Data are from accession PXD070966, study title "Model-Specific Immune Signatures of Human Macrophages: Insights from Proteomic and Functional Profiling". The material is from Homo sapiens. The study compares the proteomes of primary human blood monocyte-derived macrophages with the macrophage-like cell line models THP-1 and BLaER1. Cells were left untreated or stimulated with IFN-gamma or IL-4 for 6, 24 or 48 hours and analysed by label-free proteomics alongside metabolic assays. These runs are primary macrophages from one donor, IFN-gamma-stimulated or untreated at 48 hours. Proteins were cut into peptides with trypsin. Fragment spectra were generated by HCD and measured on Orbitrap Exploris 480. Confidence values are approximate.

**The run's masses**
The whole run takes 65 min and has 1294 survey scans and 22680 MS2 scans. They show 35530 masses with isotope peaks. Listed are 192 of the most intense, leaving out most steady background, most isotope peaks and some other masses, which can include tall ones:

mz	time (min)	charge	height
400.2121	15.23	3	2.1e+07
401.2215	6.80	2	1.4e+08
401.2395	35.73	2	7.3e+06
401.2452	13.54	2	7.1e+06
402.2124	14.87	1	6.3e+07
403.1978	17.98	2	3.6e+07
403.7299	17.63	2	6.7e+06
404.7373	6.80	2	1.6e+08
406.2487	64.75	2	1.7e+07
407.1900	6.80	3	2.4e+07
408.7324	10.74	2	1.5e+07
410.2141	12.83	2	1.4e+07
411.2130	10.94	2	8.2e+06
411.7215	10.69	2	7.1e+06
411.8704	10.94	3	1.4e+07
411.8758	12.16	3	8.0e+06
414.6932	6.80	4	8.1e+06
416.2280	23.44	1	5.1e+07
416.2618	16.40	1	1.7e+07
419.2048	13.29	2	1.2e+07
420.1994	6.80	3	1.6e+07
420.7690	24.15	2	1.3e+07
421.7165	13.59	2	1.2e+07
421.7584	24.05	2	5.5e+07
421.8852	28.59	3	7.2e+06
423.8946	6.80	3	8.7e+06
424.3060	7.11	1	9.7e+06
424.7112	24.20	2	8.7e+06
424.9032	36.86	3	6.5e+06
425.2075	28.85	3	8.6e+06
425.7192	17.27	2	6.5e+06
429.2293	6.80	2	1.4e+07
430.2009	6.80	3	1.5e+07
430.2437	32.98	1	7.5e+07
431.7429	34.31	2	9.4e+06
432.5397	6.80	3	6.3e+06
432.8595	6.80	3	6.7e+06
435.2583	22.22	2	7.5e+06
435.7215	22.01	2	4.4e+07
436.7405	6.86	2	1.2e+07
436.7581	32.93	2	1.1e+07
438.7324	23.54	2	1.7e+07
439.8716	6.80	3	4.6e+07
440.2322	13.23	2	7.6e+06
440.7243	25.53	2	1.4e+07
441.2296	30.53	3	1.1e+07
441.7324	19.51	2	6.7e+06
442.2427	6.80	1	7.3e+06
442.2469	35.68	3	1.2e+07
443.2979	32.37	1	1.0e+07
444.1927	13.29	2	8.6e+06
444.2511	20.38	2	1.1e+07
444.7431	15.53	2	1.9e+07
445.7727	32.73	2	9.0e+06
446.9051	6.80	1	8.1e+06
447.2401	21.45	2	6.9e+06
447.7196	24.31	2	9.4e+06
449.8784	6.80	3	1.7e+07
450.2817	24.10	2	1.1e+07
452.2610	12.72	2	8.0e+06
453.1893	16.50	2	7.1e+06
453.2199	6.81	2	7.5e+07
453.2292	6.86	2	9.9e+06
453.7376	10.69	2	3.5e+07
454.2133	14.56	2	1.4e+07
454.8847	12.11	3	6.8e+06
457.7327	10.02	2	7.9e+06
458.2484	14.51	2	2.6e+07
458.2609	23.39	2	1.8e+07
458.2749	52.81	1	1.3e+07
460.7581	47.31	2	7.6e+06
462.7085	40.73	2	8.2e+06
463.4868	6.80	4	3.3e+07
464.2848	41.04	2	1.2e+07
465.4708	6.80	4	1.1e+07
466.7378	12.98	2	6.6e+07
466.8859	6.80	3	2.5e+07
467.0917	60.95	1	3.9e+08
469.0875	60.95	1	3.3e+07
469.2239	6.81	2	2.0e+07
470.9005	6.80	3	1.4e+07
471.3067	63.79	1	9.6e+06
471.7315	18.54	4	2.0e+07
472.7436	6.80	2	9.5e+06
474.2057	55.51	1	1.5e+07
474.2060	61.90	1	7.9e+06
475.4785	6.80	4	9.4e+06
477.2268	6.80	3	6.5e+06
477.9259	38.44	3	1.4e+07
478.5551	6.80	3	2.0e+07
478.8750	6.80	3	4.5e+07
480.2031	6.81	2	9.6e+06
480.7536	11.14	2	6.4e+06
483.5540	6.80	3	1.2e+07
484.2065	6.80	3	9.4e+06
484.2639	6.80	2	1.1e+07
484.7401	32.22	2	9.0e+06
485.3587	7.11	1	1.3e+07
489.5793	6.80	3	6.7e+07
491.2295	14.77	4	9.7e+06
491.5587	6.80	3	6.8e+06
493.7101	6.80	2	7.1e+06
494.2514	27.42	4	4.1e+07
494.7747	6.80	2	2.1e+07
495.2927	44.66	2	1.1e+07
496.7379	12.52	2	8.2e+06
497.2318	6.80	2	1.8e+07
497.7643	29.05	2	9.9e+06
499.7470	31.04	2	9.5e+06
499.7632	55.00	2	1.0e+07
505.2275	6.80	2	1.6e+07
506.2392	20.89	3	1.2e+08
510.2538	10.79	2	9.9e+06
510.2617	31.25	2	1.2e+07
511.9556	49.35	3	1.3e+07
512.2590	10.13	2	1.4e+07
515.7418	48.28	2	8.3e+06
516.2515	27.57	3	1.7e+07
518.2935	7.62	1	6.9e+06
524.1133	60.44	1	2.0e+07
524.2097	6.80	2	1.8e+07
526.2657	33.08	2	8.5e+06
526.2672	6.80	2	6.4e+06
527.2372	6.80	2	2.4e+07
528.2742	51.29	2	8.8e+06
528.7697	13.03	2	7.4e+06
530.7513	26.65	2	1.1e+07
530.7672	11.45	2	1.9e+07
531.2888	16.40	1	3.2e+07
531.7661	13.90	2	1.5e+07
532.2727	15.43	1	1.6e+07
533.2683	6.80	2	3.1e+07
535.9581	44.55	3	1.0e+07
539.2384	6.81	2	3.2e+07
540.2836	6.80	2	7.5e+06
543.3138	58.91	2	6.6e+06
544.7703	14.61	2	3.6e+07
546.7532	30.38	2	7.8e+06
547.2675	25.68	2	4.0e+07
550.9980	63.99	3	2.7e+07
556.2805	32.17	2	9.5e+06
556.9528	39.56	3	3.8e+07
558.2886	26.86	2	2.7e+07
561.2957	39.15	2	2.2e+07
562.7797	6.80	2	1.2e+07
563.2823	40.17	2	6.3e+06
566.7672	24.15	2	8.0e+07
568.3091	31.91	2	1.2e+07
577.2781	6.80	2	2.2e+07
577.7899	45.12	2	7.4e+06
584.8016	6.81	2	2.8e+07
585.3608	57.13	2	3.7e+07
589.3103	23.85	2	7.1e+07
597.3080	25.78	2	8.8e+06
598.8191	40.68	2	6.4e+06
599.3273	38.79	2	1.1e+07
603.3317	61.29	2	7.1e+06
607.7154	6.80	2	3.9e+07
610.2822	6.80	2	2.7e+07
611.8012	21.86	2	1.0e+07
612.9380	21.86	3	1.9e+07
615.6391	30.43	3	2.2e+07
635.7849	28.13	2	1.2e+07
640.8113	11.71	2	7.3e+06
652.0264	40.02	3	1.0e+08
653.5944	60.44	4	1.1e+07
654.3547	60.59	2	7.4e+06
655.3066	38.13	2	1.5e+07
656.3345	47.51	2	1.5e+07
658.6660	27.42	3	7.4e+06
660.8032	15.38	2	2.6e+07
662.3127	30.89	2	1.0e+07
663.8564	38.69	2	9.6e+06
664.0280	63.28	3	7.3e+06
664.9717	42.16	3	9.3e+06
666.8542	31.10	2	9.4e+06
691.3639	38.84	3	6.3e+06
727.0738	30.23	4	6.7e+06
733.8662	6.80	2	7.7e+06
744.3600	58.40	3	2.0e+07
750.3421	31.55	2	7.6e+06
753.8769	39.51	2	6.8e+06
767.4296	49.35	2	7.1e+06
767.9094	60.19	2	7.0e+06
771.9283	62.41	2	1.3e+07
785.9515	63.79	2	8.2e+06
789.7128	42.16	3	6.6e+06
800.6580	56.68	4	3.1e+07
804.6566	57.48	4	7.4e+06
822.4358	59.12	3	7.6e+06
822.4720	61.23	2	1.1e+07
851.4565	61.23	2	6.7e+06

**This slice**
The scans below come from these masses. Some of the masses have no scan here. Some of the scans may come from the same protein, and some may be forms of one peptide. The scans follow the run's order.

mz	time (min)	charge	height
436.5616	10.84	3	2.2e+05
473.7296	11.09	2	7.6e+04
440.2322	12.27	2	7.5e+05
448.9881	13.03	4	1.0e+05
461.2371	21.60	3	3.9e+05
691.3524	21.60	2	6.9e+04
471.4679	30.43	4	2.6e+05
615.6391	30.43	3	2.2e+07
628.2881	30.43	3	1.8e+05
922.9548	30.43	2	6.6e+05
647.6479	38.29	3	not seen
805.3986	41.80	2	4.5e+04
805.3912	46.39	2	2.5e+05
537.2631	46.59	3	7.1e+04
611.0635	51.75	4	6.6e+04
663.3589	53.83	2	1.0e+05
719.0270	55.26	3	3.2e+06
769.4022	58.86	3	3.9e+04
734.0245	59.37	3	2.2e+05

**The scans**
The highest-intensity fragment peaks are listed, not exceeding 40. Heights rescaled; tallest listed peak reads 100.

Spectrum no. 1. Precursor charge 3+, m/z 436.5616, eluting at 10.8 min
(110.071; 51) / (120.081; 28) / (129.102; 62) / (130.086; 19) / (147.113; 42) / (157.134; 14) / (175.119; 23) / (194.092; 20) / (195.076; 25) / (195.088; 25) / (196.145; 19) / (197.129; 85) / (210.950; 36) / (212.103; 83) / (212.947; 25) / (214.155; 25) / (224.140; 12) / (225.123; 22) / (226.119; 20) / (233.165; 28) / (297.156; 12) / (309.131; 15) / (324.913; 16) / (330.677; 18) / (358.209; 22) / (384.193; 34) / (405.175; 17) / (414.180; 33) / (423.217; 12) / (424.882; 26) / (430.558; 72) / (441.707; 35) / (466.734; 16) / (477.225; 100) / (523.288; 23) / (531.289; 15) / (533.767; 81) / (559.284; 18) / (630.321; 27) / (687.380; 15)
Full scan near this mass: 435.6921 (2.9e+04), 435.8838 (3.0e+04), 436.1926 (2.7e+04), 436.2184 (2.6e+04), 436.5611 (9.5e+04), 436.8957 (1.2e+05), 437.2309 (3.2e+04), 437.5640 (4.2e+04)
Proposed sequence: QLLADHANSPNK
Confidence: near certain, 99%
From: Trifunctional enzyme subunit alpha, mitochondrial (HADHA, P40939)
Marked peaks:
(110.071; 51) "immonium H" / (120.081; 28) "none" / (129.102; 62) "y(1)-H2O" / (130.086; 19) "y(1)-NH3" / (147.113; 42) "y(1)" / (157.134; 14) "none" / (175.119; 23) "none" / (194.092; 20) "none" / (195.076; 25) "none" / (195.088; 25) "none" / (196.145; 19) "none" / (197.129; 85) "none" / (210.950; 36) "none" / (212.103; 83) "internal PN" / (212.947; 25) "none" / (214.155; 25) "a(2)" / (224.140; 12) "b(2)-H2O" / (225.123; 22) "b(2)-NH3" / (226.119; 20) "none" / (233.165; 28) "none" / (297.156; 12) "none" / (309.131; 15) "none" / (324.913; 16) "none" / (330.677; 18) "b(6)-H2O(2+)" / (358.209; 22) "y(3)" / (384.193; 34) "y(7)(2+)" / (405.175; 17) "none" / (414.180; 33) "none" / (423.217; 12) "b(8)-H2O(2+)" / (424.882; 26) "none" / (430.558; 72) "prec-H2O(3+)" / (441.707; 35) "y(8)(2+)" / (466.734; 16) "b(9)-H2O(2+)" / (477.225; 100) "y(9)(2+)" / (523.288; 23) "b(5)-H2O" / (531.289; 15) "none" / (533.767; 81) "y(10)(2+)" / (559.284; 18) "y(5)" / (630.321; 27) "y(6)" / (687.380; 15) "none"

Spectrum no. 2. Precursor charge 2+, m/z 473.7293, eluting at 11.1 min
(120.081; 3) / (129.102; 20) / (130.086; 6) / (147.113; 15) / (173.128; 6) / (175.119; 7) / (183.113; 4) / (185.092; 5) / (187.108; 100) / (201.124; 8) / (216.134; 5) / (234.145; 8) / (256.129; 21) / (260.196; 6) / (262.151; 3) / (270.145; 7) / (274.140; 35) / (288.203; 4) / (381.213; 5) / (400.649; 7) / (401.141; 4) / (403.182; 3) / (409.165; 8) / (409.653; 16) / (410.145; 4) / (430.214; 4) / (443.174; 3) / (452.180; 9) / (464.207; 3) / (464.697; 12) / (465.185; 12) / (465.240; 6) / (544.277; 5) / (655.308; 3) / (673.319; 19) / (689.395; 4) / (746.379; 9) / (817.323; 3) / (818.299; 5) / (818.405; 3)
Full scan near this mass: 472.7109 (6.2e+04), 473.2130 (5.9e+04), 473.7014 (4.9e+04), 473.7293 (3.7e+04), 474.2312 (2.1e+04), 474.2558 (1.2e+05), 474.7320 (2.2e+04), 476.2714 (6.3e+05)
Proposed sequence: SVTDYFSK
Confidence: near certain, 99%
From: FERM and PDZ domain-containing protein 4 (FRMPD4, Q14CM0)
Marked peaks:
(120.081; 3) "immonium F" / (129.102; 20) "y(1)-H2O" / (130.086; 6) "y(1)-NH3" / (147.113; 15) "y(1)" / (173.128; 6) "none" / (175.119; 7) "none" / (183.113; 4) "none" / (185.092; 5) "none" / (187.108; 100) "b(2)" / (201.124; 8) "none" / (216.134; 5) "y(2)-H2O" / (234.145; 8) "y(2)" / (256.129; 21) "none" / (260.196; 6) "none" / (262.151; 3) "none" / (270.145; 7) "b(3)-H2O" / (274.140; 35) "none" / (288.203; 4) "none" / (381.213; 5) "y(3)" / (400.649; 7) "none" / (401.141; 4) "none" / (403.182; 3) "b(4)" / (409.165; 8) "none" / (409.653; 16) "none" / (410.145; 4) "none" / (430.214; 4) "y(7)(2+)" / (443.174; 3) "none" / (452.180; 9) "none" / (464.207; 3) "none" / (464.697; 12) "none" / (465.185; 12) "none" / (465.240; 6) "none" / (544.277; 5) "y(4)" / (655.308; 3) "none" / (673.319; 19) "none" / (689.395; 4) "none" / (746.379; 9) "none" / (817.323; 3) "none" / (818.299; 5) "none" / (818.405; 3) "none"

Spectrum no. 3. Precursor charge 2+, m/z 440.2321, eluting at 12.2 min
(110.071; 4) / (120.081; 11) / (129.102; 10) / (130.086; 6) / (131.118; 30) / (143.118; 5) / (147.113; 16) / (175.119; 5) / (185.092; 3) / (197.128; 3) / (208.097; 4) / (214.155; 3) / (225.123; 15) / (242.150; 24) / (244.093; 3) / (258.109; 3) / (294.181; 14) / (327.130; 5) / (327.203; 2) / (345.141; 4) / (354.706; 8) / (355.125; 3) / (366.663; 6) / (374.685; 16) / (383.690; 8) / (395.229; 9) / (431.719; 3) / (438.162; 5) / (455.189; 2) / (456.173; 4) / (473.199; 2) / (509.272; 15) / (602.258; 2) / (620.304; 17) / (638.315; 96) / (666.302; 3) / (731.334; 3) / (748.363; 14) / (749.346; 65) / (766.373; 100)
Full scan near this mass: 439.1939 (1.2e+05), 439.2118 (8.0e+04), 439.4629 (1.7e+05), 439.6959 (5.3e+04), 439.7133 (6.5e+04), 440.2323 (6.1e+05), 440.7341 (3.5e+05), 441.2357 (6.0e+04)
Proposed sequence: IQENTFK
Confidence: near certain, 99%
From: Macrophage scavenger receptor types I and II (MSR1, P21757)
Marked peaks:
(110.071; 4) "none" / (120.081; 11) "immonium F" / (129.102; 10) "y(1)-H2O" / (130.086; 6) "y(1)-NH3" / (131.118; 30) "none" / (143.118; 5) "none" / (147.113; 16) "y(1)" / (175.119; 5) "none" / (185.092; 3) "none" / (197.128; 3) "none" / (208.097; 4) "none" / (214.155; 3) "a(2)" / (225.123; 15) "b(2)-NH3" / (242.150; 24) "b(2)" / (244.093; 3) "internal EN" / (258.109; 3) "internal QE" / (294.181; 14) "y(2)" / (327.130; 5) "internal ENT-H2O" / (327.203; 2) "none" / (345.141; 4) "internal ENT" / (354.706; 8) "none" / (355.125; 3) "none" / (366.663; 6) "none" / (374.685; 16) "y(6)-H2O(2+)" / (383.690; 8) "y(6)(2+)" / (395.229; 9) "y(3)" / (431.719; 3) "prec-NH3(2+)" / (438.162; 5) "none" / (455.189; 2) "none" / (456.173; 4) "none" / (473.199; 2) "internal QENT" / (509.272; 15) "y(4)" / (602.258; 2) "none" / (620.304; 17) "y(5)-H2O" / (638.315; 96) "y(5)" / (666.302; 3) "none" / (731.334; 3) "none" / (748.363; 14) "y(6)-H2O" / (749.346; 65) "y(6)-NH3" / (766.373; 100) "y(6)"

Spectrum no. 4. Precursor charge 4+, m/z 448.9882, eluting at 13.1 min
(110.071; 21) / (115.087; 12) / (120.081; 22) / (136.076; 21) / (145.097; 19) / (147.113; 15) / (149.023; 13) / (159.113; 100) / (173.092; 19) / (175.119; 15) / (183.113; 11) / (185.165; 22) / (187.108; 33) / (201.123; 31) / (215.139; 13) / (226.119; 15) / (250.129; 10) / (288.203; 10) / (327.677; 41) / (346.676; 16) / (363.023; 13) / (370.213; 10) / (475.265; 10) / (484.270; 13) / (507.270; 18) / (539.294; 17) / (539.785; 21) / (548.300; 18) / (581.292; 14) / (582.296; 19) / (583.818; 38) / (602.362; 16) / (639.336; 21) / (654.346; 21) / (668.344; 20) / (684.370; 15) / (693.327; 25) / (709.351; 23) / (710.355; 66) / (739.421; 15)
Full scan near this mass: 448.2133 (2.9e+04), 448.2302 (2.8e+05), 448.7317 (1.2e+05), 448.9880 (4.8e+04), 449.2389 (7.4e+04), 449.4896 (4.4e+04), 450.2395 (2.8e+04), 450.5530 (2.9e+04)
Proposed sequence: TATPQQAQEVHEK[Carbamidomethyl]LR
Confidence: likely, 70%
Also possible: none of these (long shot, 30%)
From: Triosephosphate isomerase (TPI1, P60174), if the peptide is right
Marked peaks:
(110.071; 21) "immonium H" / (115.087; 12) "none" / (120.081; 22) "none" / (136.076; 21) "none" / (145.097; 19) "a(2)" / (147.113; 15) "none" / (149.023; 13) "none" / (159.113; 100) "none" / (173.092; 19) "b(2)" / (175.119; 15) "y(1)" / (183.113; 11) "none" / (185.165; 22) "none" / (187.108; 33) "none" / (201.123; 31) "none" / (215.139; 13) "none" / (226.119; 15) "none" / (250.129; 10) "none" / (288.203; 10) "y(2)" / (327.677; 41) "none" / (346.676; 16) "none" / (363.023; 13) "none" / (370.213; 10) "y(5)(2+)" / (475.265; 10) "y(7)-H2O(2+)" / (484.270; 13) "y(7)(2+)" / (507.270; 18) "y(12)(3+)" / (539.294; 17) "y(8)-H2O(2+)" / (539.785; 21) "y(8)-NH3(2+)" / (548.300; 18) "y(8)(2+)" / (581.292; 14) "none" / (582.296; 19) "none" / (583.818; 38) "y(9)(2+)" / (602.362; 16) "y(4)" / (639.336; 21) "y(10)-NH3(2+)" / (654.346; 21) "none" / (668.344; 20) "none" / (684.370; 15) "none" / (693.327; 25) "none" / (709.351; 23) "none" / (710.355; 66) "none" / (739.421; 15) "y(5)"

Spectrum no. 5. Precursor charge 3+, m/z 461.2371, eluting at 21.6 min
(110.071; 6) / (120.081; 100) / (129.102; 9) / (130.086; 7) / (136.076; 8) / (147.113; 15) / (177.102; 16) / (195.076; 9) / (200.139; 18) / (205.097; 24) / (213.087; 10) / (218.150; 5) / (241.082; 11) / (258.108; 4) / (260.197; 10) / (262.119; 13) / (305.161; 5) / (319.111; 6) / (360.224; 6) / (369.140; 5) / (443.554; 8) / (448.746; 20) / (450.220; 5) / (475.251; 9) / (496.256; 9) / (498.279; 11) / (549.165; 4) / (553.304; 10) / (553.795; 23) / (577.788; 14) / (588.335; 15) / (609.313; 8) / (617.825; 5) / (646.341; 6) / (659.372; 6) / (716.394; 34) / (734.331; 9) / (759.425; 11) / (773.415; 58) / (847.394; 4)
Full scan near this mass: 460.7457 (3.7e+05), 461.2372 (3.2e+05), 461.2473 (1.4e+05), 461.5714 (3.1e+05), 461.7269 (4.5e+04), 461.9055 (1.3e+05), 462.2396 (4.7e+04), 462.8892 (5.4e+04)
Proposed sequence: EEQVHLEQEIK
Confidence: near certain, 99%
From: Macrophage scavenger receptor types I and II (MSR1, P21757)
Marked peaks:
(110.071; 6) "immonium H" / (120.081; 100) "none" / (129.102; 9) "y(1)-H2O" / (130.086; 7) "y(1)-NH3" / (136.076; 8) "none" / (147.113; 15) "y(1)" / (177.102; 16) "none" / (195.076; 9) "none" / (200.139; 18) "none" / (205.097; 24) "none" / (213.087; 10) "none" / (218.150; 5) "none" / (241.082; 11) "b(2)-H2O" / (258.108; 4) "none" / (260.197; 10) "y(2)" / (262.119; 13) "none" / (305.161; 5) "none" / (319.111; 6) "none" / (360.224; 6) "none" / (369.140; 5) "b(3)-H2O" / (443.554; 8) "none" / (448.746; 20) "y(7)(2+)" / (450.220; 5) "none" / (475.251; 9) "none" / (496.256; 9) "none" / (498.279; 11) "y(8)(2+)" / (549.165; 4) "none" / (553.304; 10) "y(9)-H2O(2+)" / (553.795; 23) "y(9)-NH3(2+)" / (577.788; 14) "none" / (588.335; 15) "none" / (609.313; 8) "none" / (617.825; 5) "y(10)-H2O(2+)" / (646.341; 6) "y(5)" / (659.372; 6) "none" / (716.394; 34) "none" / (734.331; 9) "none" / (759.425; 11) "y(6)" / (773.415; 58) "none" / (847.394; 4) "b(7)-H2O"
Probable second peptide in the scan: FGGALDAAAK, charge 2, m/z 460.75; its peaks: b(2) 205.097, y(2) 218.150, b(3) 262.119, y(4) 360.224, y(5) 475.251, y(6) 588.335, y(7) 659.372, y(8) 716.394, y(9) 773.415

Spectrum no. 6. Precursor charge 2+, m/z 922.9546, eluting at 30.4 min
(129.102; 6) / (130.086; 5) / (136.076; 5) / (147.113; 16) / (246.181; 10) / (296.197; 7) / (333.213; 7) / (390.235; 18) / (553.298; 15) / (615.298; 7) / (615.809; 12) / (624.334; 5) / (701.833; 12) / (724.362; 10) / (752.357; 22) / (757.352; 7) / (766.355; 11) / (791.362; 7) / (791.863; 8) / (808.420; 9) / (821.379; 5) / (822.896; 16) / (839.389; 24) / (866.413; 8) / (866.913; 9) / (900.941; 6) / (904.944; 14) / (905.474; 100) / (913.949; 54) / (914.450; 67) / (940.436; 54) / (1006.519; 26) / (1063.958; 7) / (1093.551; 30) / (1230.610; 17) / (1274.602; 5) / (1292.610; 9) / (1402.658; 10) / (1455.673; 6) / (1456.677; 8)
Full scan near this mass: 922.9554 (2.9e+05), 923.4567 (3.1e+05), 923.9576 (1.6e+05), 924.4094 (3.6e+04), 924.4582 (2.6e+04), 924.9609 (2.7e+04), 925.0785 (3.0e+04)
Proposed sequence: LSLEGDHSTPPSAYGSVK
Confidence: near certain, 99%
From: Annexin A2 (ANXA2, P07355) (or a close relative)
Marked peaks:
(129.102; 6) "y(1)-H2O" / (130.086; 5) "y(1)-NH3" / (136.076; 5) "immonium Y" / (147.113; 16) "y(1)" / (246.181; 10) "y(2)" / (296.197; 7) "b(3)-H2O" / (333.213; 7) "y(3)" / (390.235; 18) "y(4)" / (553.298; 15) "y(5)" / (615.298; 7) "b(6)" / (615.809; 12) "y(12)(2+)" / (624.334; 5) "y(6)" / (701.833; 12) "y(14)(2+)" / (724.362; 10) "a(7)" / (752.357; 22) "b(7)" / (757.352; 7) "y(15)-H2O(2+)" / (766.355; 11) "y(15)(2+)" / (791.362; 7) "b(16)-H2O(2+)" / (791.863; 8) "b(16)-H2O(2+) 13C" / (808.420; 9) "y(8)" / (821.379; 5) "b(8)-H2O" / (822.896; 16) "y(16)(2+)" / (839.389; 24) "b(8)" / (866.413; 8) "y(17)(2+)" / (866.913; 9) "y(17)(2+) 13C" / (900.941; 6) "none" / (904.944; 14) "none" / (905.474; 100) "y(9)" / (913.949; 54) "prec-H2O(2+)" / (914.450; 67) "prec-H2O(2+) 13C" / (940.436; 54) "b(9)" / (1006.519; 26) "y(10)" / (1063.958; 7) "none" / (1093.551; 30) "y(11)" / (1230.610; 17) "y(12)" / (1274.602; 5) "b(13)-H2O" / (1292.610; 9) "b(13)" / (1402.658; 10) "y(14)" / (1455.673; 6) "b(14)" / (1456.677; 8) "b(14) 13C"

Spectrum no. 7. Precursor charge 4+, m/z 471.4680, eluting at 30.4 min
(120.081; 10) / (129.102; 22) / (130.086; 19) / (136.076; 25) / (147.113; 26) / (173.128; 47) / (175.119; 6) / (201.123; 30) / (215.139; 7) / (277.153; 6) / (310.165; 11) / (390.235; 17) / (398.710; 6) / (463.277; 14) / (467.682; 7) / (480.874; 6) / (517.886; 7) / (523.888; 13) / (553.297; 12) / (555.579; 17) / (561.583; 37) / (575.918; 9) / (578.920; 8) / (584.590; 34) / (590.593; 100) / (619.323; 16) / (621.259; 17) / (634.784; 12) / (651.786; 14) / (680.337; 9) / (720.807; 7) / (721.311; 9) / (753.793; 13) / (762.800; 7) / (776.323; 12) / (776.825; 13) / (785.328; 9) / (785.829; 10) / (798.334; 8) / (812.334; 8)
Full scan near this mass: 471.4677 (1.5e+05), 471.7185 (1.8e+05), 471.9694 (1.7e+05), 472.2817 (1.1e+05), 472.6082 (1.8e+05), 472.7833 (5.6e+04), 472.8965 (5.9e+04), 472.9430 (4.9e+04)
Proposed sequence: LSLEGDHSTPPSAYGSVK and a calcium ion in place of two protons (+37.947 Da), position not fixed by the fragments
Confidence: toss-up, 40%
Also possible: none of these (toss-up, 60%)
From: Annexin A2 (ANXA2, P07355) (or a close relative), if the peptide is right
Marked peaks:
(120.081; 10) "none" / (129.102; 22) "y(1)-H2O" / (130.086; 19) "y(1)-NH3" / (136.076; 25) "immonium Y" / (147.113; 26) "y(1)" / (173.128; 47) "a(2)" / (175.119; 6) "none" / (201.123; 30) "b(2)" / (215.139; 7) "none" / (277.153; 6) "y(5)(2+)" / (310.165; 11) "none" / (390.235; 17) "y(4)" / (398.710; 6) "none" / (463.277; 14) "none" / (467.682; 7) "none" / (480.874; 6) "y(14)(3+)" / (517.886; 7) "none" / (523.888; 13) "y(15)(3+)" / (553.297; 12) "y(5)" / (555.579; 17) "none" / (561.583; 37) "y(16)(3+)" / (575.918; 9) "none" / (578.920; 8) "none" / (584.590; 34) "none" / (590.593; 100) "y(17)(3+)" / (619.323; 16) "none" / (621.259; 17) "b(12)-H2O(2+)" / (634.784; 12) "none" / (651.786; 14) "none" / (680.337; 9) "none" / (720.807; 7) "y(14)(2+)" / (721.311; 9) "y(14)(2+) 13C" / (753.793; 13) "none" / (762.800; 7) "none" / (776.323; 12) "y(15)-H2O(2+)" / (776.825; 13) "y(15)-H2O(2+) 13C" / (785.328; 9) "y(15)(2+)" / (785.829; 10) "y(15)(2+) 13C" / (798.334; 8) "none" / (812.334; 8) "none"

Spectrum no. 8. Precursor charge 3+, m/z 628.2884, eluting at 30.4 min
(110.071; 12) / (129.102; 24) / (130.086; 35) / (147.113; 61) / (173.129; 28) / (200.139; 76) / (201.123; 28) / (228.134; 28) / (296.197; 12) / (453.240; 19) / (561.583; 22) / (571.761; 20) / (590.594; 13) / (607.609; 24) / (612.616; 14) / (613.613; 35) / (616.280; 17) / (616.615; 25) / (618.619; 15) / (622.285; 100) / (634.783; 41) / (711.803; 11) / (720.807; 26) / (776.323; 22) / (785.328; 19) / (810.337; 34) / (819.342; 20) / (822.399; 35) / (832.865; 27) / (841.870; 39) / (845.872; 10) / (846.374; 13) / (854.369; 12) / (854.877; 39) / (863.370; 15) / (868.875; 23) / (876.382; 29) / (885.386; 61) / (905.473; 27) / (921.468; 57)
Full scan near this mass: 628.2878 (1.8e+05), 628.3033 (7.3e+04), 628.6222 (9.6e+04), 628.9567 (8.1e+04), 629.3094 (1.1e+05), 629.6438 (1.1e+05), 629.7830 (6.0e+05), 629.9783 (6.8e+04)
Proposed sequence: LSLEGDHSTPPSAYGSVK + a calcium ion in place of two protons (+37.947 Da) (site open)
Confidence: toss-up, 40%
Also possible: none of these (toss-up, 60%)
From: Annexin A2 (ANXA2, P07355) (or a close relative), if the peptide is right
Marked peaks:
(110.071; 12) "immonium H" / (129.102; 24) "y(1)-H2O" / (130.086; 35) "y(1)-NH3" / (147.113; 61) "y(1)" / (173.129; 28) "a(2)" / (200.139; 76) "none" / (201.123; 28) "b(2)" / (228.134; 28) "none" / (296.197; 12) "b(3)-H2O" / (453.240; 19) "y(9)(2+)" / (561.583; 22) "y(16)(3+)" / (571.761; 20) "none" / (590.594; 13) "y(17)(3+)" / (607.609; 24) "none" / (612.616; 14) "none" / (613.613; 35) "none" / (616.280; 17) "none" / (616.615; 25) "none" / (618.619; 15) "none" / (622.285; 100) "prec-H2O(3+)" / (634.783; 41) "none" / (711.803; 11) "y(14)-H2O(2+)" / (720.807; 26) "y(14)(2+)" / (776.323; 22) "y(15)-H2O(2+)" / (785.328; 19) "y(15)(2+)" / (810.337; 34) "b(16)-H2O(2+)" / (819.342; 20) "b(16)(2+)" / (822.399; 35) "none" / (832.865; 27) "y(16)-H2O(2+)" / (841.870; 39) "y(16)(2+)" / (845.872; 10) "none" / (846.374; 13) "none" / (854.369; 12) "none" / (854.877; 39) "none" / (863.370; 15) "none" / (868.875; 23) "b(17)(2+)" / (876.382; 29) "y(17)-H2O(2+)" / (885.386; 61) "y(17)(2+)" / (905.473; 27) "y(9)" / (921.468; 57) "none"

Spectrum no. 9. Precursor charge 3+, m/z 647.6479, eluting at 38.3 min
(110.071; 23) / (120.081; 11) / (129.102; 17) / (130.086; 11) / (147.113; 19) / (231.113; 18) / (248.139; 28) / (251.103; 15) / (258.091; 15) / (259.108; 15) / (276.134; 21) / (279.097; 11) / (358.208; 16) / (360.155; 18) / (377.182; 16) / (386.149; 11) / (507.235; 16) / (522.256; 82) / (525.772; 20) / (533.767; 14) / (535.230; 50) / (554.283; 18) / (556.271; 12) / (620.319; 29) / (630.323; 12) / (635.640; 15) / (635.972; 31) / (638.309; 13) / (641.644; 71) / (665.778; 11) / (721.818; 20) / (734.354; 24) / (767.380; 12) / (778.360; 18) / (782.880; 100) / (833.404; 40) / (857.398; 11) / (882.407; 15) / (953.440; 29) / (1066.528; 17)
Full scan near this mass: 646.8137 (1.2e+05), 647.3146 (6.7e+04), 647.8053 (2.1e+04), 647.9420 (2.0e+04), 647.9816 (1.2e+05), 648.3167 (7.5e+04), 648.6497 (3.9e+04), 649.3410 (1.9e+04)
Against scan 1, the neutral mass is about 633.26 Da heavier. The peaks in common include that scan's y(1), y(3), y(6) and y(10)(2+).
Proposed sequence: QFTPC[Carbamidomethyl]QLLADHANSPNK
Confidence: near certain, 99%
From: Trifunctional enzyme subunit alpha, mitochondrial (HADHA, P40939)
Marked peaks:
(110.071; 23) "immonium H" / (120.081; 11) "immonium F" / (129.102; 17) "y(1)-H2O" / (130.086; 11) "y(1)-NH3" / (147.113; 19) "y(1)" / (231.113; 18) "none" / (248.139; 28) "a(2)" / (251.103; 15) "none" / (258.091; 15) "internal PC[Carbamidomethyl]" / (259.108; 15) "b(2)-NH3" / (276.134; 21) "b(2)" / (279.097; 11) "none" / (358.208; 16) "y(3)" / (360.155; 18) "b(3)-NH3" / (377.182; 16) "b(3)" / (386.149; 11) "internal PC[Carbamidomethyl]Q" / (507.235; 16) "none" / (522.256; 82) "y(14)(3+)" / (525.772; 20) "none" / (533.767; 14) "y(10)(2+)" / (535.230; 50) "none" / (554.283; 18) "none" / (556.271; 12) "none" / (620.319; 29) "none" / (630.323; 12) "y(6)" / (635.640; 15) "none" / (635.972; 31) "none" / (638.309; 13) "none" / (641.644; 71) "prec-H2O(3+)" / (665.778; 11) "none" / (721.818; 20) "none" / (734.354; 24) "y(13)(2+)" / (767.380; 12) "y(7)" / (778.360; 18) "none" / (782.880; 100) "y(14)(2+)" / (833.404; 40) "y(15)(2+)" / (857.398; 11) "b(7)-H2O" / (882.407; 15) "y(8)" / (953.440; 29) "y(9)" / (1066.528; 17) "y(10)"

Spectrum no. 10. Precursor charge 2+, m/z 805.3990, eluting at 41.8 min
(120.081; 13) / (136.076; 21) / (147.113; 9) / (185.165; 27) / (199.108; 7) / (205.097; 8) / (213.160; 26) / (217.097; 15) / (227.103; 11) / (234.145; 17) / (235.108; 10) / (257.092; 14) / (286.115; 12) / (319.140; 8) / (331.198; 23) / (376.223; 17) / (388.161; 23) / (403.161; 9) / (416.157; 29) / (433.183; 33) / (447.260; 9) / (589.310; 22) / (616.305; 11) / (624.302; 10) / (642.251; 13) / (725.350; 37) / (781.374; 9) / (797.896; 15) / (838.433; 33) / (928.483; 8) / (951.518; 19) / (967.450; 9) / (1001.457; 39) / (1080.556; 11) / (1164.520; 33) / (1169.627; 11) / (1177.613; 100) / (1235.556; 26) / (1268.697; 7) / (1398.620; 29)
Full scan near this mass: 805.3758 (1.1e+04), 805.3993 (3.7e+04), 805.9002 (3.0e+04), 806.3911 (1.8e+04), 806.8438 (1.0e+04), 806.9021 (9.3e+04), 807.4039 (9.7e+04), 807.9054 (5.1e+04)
Proposed sequence: FGGGNPELLTQM[Dioxidation]VSK
Confidence: very likely, 85%
Also possible: none of these (long shot, 15%)
From: Trifunctional enzyme subunit alpha, mitochondrial (HADHA, P40939)
Marked peaks:
(120.081; 13) "immonium F" / (136.076; 21) "none" / (147.113; 9) "y(1)" / (185.165; 27) "none" / (199.108; 7) "internal PE-CO" / (205.097; 8) "b(2)" / (213.160; 26) "none" / (217.097; 15) "none" / (227.103; 11) "internal PE" / (234.145; 17) "y(2)" / (235.108; 10) "none" / (257.092; 14) "none" / (286.115; 12) "internal GGGN" / (319.140; 8) "b(4)" / (331.198; 23) "none" / (376.223; 17) "none" / (388.161; 23) "none" / (403.161; 9) "none" / (416.157; 29) "b(5)-NH3" / (433.183; 33) "b(5)" / (447.260; 9) "none" / (589.310; 22) "y(10)(2+)" / (616.305; 11) "none" / (624.302; 10) "y(5)" / (642.251; 13) "b(7)-NH3" / (725.350; 37) "y(6)" / (781.374; 9) "none" / (797.896; 15) "none" / (838.433; 33) "y(7)" / (928.483; 8) "none" / (951.518; 19) "y(8)" / (967.450; 9) "none" / (1001.457; 39) "none" / (1080.556; 11) "y(9)" / (1164.520; 33) "none" / (1169.627; 11) "none" / (1177.613; 100) "y(10)" / (1235.556; 26) "none" / (1268.697; 7) "none" / (1398.620; 29) "none"

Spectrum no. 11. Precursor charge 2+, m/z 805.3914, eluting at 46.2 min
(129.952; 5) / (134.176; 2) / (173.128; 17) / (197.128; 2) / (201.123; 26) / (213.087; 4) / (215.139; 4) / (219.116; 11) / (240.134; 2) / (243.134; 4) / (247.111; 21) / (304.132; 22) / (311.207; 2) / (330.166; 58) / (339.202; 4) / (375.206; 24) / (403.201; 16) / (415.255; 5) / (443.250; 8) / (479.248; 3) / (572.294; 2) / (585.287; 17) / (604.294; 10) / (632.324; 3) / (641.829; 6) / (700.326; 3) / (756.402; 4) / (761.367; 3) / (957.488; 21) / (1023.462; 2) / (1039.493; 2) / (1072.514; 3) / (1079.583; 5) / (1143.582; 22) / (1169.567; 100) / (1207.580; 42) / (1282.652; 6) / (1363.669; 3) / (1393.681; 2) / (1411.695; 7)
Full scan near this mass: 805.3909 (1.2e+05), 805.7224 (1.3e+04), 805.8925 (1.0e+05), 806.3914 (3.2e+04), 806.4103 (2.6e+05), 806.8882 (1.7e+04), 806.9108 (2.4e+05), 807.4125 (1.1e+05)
Proposed sequence: M[Oxidation]VGVPAALDM[Dioxidation]MLTGR
Confidence: long shot, 20%
Also possible: M[Oxidation]VGVPAALDMM[Dioxidation]LTGR (long shot, 15%); none of these (likely, 65%)
From: Trifunctional enzyme subunit alpha, mitochondrial (HADHA, P40939), if the peptide is right
Marked peaks under the best match:
(129.952; 5) "none" / (134.176; 2) "none" / (173.128; 17) "none" / (197.128; 2) "none" / (201.123; 26) "none" / (213.087; 4) "none" / (215.139; 4) "none" / (219.116; 11) "a(2)" / (240.134; 2) "b(3)-CH4SO" / (243.134; 4) "none" / (247.111; 21) "b(2)" / (304.132; 22) "b(3)" / (311.207; 2) "none" / (330.166; 58) "none" / (339.202; 4) "b(4)-CH4SO" / (375.206; 24) "a(4)" / (403.201; 16) "b(4)" / (415.255; 5) "none" / (443.250; 8) "none" / (479.248; 3) "none" / (572.294; 2) "none" / (585.287; 17) "none" / (604.294; 10) "y(11)(2+)" / (632.324; 3) "none" / (641.829; 6) "none" / (700.326; 3) "none" / (756.402; 4) "none" / (761.367; 3) "none" / (957.488; 21) "none" / (1023.462; 2) "none" / (1039.493; 2) "y(9)" / (1072.514; 3) "none" / (1079.583; 5) "none" / (1143.582; 22) "none" / (1169.567; 100) "none" / (1207.580; 42) "y(11)" / (1282.652; 6) "none" / (1363.669; 3) "y(13)" / (1393.681; 2) "none" / (1411.695; 7) "none"

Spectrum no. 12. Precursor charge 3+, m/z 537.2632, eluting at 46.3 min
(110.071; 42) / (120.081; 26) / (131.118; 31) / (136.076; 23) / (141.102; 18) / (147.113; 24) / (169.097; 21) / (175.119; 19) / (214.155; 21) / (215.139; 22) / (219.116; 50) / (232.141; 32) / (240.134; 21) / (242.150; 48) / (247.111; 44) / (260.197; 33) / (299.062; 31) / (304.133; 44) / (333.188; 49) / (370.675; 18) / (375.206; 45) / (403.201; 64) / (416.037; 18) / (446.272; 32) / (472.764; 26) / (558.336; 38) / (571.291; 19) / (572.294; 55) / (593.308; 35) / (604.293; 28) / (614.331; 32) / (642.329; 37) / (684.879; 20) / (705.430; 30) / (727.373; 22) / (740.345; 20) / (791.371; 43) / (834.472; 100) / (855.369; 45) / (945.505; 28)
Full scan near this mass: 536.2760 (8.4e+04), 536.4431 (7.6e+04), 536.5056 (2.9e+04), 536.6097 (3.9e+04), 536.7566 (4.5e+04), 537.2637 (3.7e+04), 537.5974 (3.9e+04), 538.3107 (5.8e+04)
Proposed sequence: M[Oxidation]VGVPAALDMM[Dioxidation]LTGR
Confidence: toss-up, 55%
Also possible: M[Oxidation]VGVPAALDM[Dioxidation]MLTGR (long shot, 35%)
From: Trifunctional enzyme subunit alpha, mitochondrial (HADHA, P40939)
Marked peaks under the best match:
(110.071; 42) "none" / (120.081; 26) "none" / (131.118; 31) "none" / (136.076; 23) "none" / (141.102; 18) "none" / (147.113; 24) "none" / (169.097; 21) "none" / (175.119; 19) "y(1)" / (214.155; 21) "none" / (215.139; 22) "none" / (219.116; 50) "a(2)" / (232.141; 32) "y(2)" / (240.134; 21) "b(3)-CH4SO" / (242.150; 48) "none" / (247.111; 44) "b(2)" / (260.197; 33) "none" / (299.062; 31) "none" / (304.133; 44) "b(3)" / (333.188; 49) "y(3)" / (370.675; 18) "y(6)(2+)" / (375.206; 45) "a(4)" / (403.201; 64) "b(4)" / (416.037; 18) "none" / (446.272; 32) "y(4)" / (472.764; 26) "none" / (558.336; 38) "none" / (571.291; 19) "b(6)" / (572.294; 55) "none" / (593.308; 35) "none" / (604.293; 28) "y(11)(2+)" / (614.331; 32) "a(7)" / (642.329; 37) "b(7)" / (684.879; 20) "none" / (705.430; 30) "none" / (727.373; 22) "none" / (740.345; 20) "y(6)" / (791.371; 43) "none" / (834.472; 100) "none" / (855.369; 45) "y(7)" / (945.505; 28) "none"

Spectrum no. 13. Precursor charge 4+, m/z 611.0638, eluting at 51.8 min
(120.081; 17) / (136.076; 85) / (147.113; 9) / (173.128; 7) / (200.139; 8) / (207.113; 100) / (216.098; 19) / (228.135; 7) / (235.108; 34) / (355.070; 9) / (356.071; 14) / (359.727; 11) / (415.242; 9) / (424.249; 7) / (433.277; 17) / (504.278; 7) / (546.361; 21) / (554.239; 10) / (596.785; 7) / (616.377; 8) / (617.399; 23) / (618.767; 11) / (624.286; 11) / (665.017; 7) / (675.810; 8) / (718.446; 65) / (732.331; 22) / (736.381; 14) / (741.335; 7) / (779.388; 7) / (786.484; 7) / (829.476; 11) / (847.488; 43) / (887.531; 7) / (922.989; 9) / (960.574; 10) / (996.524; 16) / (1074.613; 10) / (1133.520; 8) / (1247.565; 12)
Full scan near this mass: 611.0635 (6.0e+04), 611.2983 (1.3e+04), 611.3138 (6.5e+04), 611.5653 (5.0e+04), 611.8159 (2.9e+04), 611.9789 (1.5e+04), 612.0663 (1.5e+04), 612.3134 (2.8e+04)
Proposed sequence: AYTNFDAERDALNIETAIK[Carbamidomethyl]TK
Confidence: likely, 70%
Also possible: none of these (long shot, 30%)
From: Annexin A2 (ANXA2, P07355) (or a close relative), if the peptide is right
Marked peaks:
(120.081; 17) "immonium F" / (136.076; 85) "immonium Y" / (147.113; 9) "y(1)" / (173.128; 7) "none" / (200.139; 8) "internal LN-CO" / (207.113; 100) "a(2)" / (216.098; 19) "internal TN" / (228.135; 7) "internal LN" / (235.108; 34) "b(2)" / (355.070; 9) "none" / (356.071; 14) "none" / (359.727; 11) "y(6)(2+)" / (415.242; 9) "y(7)-H2O(2+)" / (424.249; 7) "y(7)(2+)" / (433.277; 17) "y(3)" / (504.278; 7) "none" / (546.361; 21) "y(4)" / (554.239; 10) "none" / (596.785; 7) "none" / (616.377; 8) "none" / (617.399; 23) "y(5)" / (618.767; 11) "b(11)-H2O(2+)" / (624.286; 11) "none" / (665.017; 7) "none" / (675.810; 8) "none" / (718.446; 65) "y(6)" / (732.331; 22) "b(13)-H2O(2+)" / (736.381; 14) "y(19)(3+)" / (741.335; 7) "b(13)(2+)" / (779.388; 7) "none" / (786.484; 7) "none" / (829.476; 11) "y(7)-H2O" / (847.488; 43) "y(7)" / (887.531; 7) "none" / (922.989; 9) "y(16)(2+)" / (960.574; 10) "y(8)" / (996.524; 16) "y(17)(2+)" / (1074.613; 10) "y(9)" / (1133.520; 8) "none" / (1247.565; 12) "none"

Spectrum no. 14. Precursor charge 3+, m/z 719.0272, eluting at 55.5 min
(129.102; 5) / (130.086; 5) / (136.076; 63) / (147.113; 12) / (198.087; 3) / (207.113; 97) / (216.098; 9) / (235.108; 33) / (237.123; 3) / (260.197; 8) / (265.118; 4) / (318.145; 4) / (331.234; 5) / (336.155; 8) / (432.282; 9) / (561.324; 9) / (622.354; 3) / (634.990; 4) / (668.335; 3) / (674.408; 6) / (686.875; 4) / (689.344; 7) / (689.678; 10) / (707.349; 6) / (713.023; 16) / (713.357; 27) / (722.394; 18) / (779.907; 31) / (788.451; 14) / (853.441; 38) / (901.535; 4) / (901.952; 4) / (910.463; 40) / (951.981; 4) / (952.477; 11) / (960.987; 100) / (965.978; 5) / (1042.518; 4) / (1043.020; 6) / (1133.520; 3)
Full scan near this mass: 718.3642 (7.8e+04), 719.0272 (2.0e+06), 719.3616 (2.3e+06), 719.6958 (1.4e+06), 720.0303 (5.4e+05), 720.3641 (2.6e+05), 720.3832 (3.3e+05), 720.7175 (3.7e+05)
Proposed sequence: AYTNFDAERDALNIETAIK
Confidence: near certain, 99%
From: Annexin A2 (ANXA2, P07355) (or a close relative)
Marked peaks:
(129.102; 5) "y(1)-H2O" / (130.086; 5) "y(1)-NH3" / (136.076; 63) "immonium Y" / (147.113; 12) "y(1)" / (198.087; 3) "internal TN-H2O" / (207.113; 97) "a(2)" / (216.098; 9) "internal TN" / (235.108; 33) "b(2)" / (237.123; 3) "internal YT-CO" / (260.197; 8) "y(2)" / (265.118; 4) "internal YT" / (318.145; 4) "b(3)-H2O" / (331.234; 5) "y(3)" / (336.155; 8) "b(3)" / (432.282; 9) "y(4)" / (561.324; 9) "y(5)" / (622.354; 3) "y(11)(2+)" / (634.990; 4) "none" / (668.335; 3) "none" / (674.408; 6) "y(6)" / (686.875; 4) "y(12)(2+)" / (689.344; 7) "none" / (689.678; 10) "none" / (707.349; 6) "none" / (713.023; 16) "prec-H2O(3+)" / (713.357; 27) "prec-NH3(3+)" / (722.394; 18) "y(13)(2+)" / (779.907; 31) "y(14)(2+)" / (788.451; 14) "y(7)" / (853.441; 38) "y(15)(2+)" / (901.535; 4) "y(8)" / (901.952; 4) "y(16)-NH3(2+)" / (910.463; 40) "y(16)(2+)" / (951.981; 4) "y(17)-H2O(2+)" / (952.477; 11) "y(17)-NH3(2+)" / (960.987; 100) "y(17)(2+)" / (965.978; 5) "none" / (1042.518; 4) "y(18)(2+)" / (1043.020; 6) "y(18)(2+) 13C" / (1133.520; 3) "none"

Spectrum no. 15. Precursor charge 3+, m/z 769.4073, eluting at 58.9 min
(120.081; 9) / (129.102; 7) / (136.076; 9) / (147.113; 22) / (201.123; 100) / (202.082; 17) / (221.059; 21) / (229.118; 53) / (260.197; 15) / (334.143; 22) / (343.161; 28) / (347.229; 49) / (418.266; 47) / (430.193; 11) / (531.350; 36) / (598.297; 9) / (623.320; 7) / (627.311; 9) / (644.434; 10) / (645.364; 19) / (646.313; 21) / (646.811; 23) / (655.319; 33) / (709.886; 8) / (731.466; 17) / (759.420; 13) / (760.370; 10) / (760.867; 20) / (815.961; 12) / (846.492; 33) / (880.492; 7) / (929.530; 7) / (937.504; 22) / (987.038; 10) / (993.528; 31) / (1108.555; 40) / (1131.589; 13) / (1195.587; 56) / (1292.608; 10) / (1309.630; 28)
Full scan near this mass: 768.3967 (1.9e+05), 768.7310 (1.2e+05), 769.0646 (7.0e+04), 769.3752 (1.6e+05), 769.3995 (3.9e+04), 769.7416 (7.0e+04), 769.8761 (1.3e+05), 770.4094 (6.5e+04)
Proposed sequence: M[Dioxidation]GLVDQLVEPLGPGLKPPEER
Confidence: long shot, 35%
Also possible: none of these (likely, 65%)
From: Trifunctional enzyme subunit alpha, mitochondrial (HADHA, P40939), if the peptide is right
Marked peaks:
(120.081; 9) "none" / (129.102; 7) "none" / (136.076; 9) "none" / (147.113; 22) "none" / (201.123; 100) "none" / (202.082; 17) "none" / (221.059; 21) "b(2)" / (229.118; 53) "none" / (260.197; 15) "none" / (334.143; 22) "b(3)" / (343.161; 28) "none" / (347.229; 49) "none" / (418.266; 47) "none" / (430.193; 11) "none" / (531.350; 36) "none" / (598.297; 9) "none" / (623.320; 7) "none" / (627.311; 9) "y(5)" / (644.434; 10) "none" / (645.364; 19) "y(12)(2+)" / (646.313; 21) "none" / (646.811; 23) "none" / (655.319; 33) "none" / (709.886; 8) "y(13)(2+)" / (731.466; 17) "none" / (759.420; 13) "y(14)(2+)" / (760.370; 10) "none" / (760.867; 20) "none" / (815.961; 12) "y(15)(2+)" / (846.492; 33) "none" / (880.492; 7) "none" / (929.530; 7) "none" / (937.504; 22) "b(18)(2+)" / (987.038; 10) "y(18)(2+)" / (993.528; 31) "none" / (1108.555; 40) "none" / (1131.589; 13) "none" / (1195.587; 56) "none" / (1292.608; 10) "none" / (1309.630; 28) "none"

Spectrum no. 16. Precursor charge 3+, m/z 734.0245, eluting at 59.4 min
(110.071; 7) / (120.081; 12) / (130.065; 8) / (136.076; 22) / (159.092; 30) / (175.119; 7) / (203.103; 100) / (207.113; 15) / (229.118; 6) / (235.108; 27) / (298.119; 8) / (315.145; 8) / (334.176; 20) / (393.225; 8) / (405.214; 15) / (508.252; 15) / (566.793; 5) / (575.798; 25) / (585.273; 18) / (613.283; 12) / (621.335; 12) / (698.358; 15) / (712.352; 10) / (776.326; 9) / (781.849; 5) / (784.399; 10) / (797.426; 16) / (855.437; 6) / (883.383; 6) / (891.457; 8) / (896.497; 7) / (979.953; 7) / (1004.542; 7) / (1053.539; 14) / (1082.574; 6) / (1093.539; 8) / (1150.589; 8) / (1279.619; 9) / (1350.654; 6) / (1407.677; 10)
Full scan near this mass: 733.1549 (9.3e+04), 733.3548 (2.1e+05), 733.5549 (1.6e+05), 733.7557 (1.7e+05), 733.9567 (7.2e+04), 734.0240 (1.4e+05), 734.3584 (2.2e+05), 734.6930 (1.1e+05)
Proposed sequence: SPGMIKDC[Carbamidomethyl]GATWVVLGHSER
Confidence: very likely, 90%
From: Triosephosphate isomerase (TPI1, P60174)
Marked peaks:
(110.071; 7) "immonium H" / (120.081; 12) "none" / (130.065; 8) "none" / (136.076; 22) "none" / (159.092; 30) "immonium W" / (175.119; 7) "y(1)" / (203.103; 100) "none" / (207.113; 15) "none" / (229.118; 6) "none" / (235.108; 27) "none" / (298.119; 8) "none" / (315.145; 8) "none" / (334.176; 20) "none" / (393.225; 8) "none" / (405.214; 15) "none" / (508.252; 15) "none" / (566.793; 5) "none" / (575.798; 25) "none" / (585.273; 18) "y(5)" / (613.283; 12) "none" / (621.335; 12) "none" / (698.358; 15) "y(6)" / (712.352; 10) "none" / (776.326; 9) "none" / (781.849; 5) "none" / (784.399; 10) "none" / (797.426; 16) "y(7)" / (855.437; 6) "none" / (883.383; 6) "none" / (891.457; 8) "none" / (896.497; 7) "y(8)" / (979.953; 7) "none" / (1004.542; 7) "none" / (1053.539; 14) "none" / (1082.574; 6) "y(9)" / (1093.539; 8) "none" / (1150.589; 8) "none" / (1279.619; 9) "none" / (1350.654; 6) "none" / (1407.677; 10) "none"

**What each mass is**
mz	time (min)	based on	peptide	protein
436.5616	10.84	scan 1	QLLADHANSPNK	HADHA
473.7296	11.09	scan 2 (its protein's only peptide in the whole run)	SVTDYFSK	FRMPD4 (rests on one peptide)
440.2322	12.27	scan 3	IQENTFK	MSR1
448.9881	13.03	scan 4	TATPQQAQEVHEK[Carbamidomethyl]LR (uncertain)	TPI1, if the peptide is right
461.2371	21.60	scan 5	EEQVHLEQEIK	MSR1
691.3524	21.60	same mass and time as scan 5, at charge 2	EEQVHLEQEIK	MSR1
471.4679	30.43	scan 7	LSLEGDHSTPPSAYGSVK with a calcium ion in place of two protons (+37.947 Da) (unlocalised) (only a guess)	ANXA2 (or a close relative), if the peptide is right
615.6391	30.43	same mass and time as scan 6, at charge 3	LSLEGDHSTPPSAYGSVK	ANXA2 (or a close relative)
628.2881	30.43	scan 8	LSLEGDHSTPPSAYGSVK with a calcium ion in place of two protons (+37.947 Da); the site is not settled (only a guess)	ANXA2 (or a close relative), if the peptide is right
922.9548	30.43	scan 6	LSLEGDHSTPPSAYGSVK	ANXA2 (or a close relative)
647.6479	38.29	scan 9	QFTPC[Carbamidomethyl]QLLADHANSPNK	HADHA
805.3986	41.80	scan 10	FGGGNPELLTQM[Dioxidation]VSK	HADHA
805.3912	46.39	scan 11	M[Oxidation]VGVPAALDM[Dioxidation]MLTGR (only a guess)	HADHA, if the peptide is right
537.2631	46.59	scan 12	M[Oxidation]VGVPAALDMM[Dioxidation]LTGR (site uncertain)	HADHA
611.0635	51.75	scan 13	AYTNFDAERDALNIETAIK[Carbamidomethyl]TK (uncertain)	ANXA2 (or a close relative), if the peptide is right
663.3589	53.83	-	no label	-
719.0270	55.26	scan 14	AYTNFDAERDALNIETAIK	ANXA2 (or a close relative)
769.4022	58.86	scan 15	M[Dioxidation]GLVDQLVEPLGPGLKPPEER (only a guess)	HADHA, if the peptide is right
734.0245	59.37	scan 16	SPGMIKDC[Carbamidomethyl]GATWVVLGHSER	TPI1

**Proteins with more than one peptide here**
- Scans 1, 9, 10 and 12: 4 peptides of Trifunctional enzyme subunit alpha, mitochondrial (HADHA, P40939). These scans cover residues 191-205, 611-625 and 743-759 of its 763 residues. Scans 11 and 15 may belong here too.
- Scans 3 and 5: 2 peptides of Macrophage scavenger receptor types I and II (MSR1, P21757). These scans cover residues 201-207 and 231-241 of its 451 residues.
- Scans 6 and 14: 2 peptides of Annexin A2 (ANXA2, P07355). These scans cover residues 11-47 of its 339 residues. Each could also come from a close relative. Scans 7, 8 and 13 may belong here too.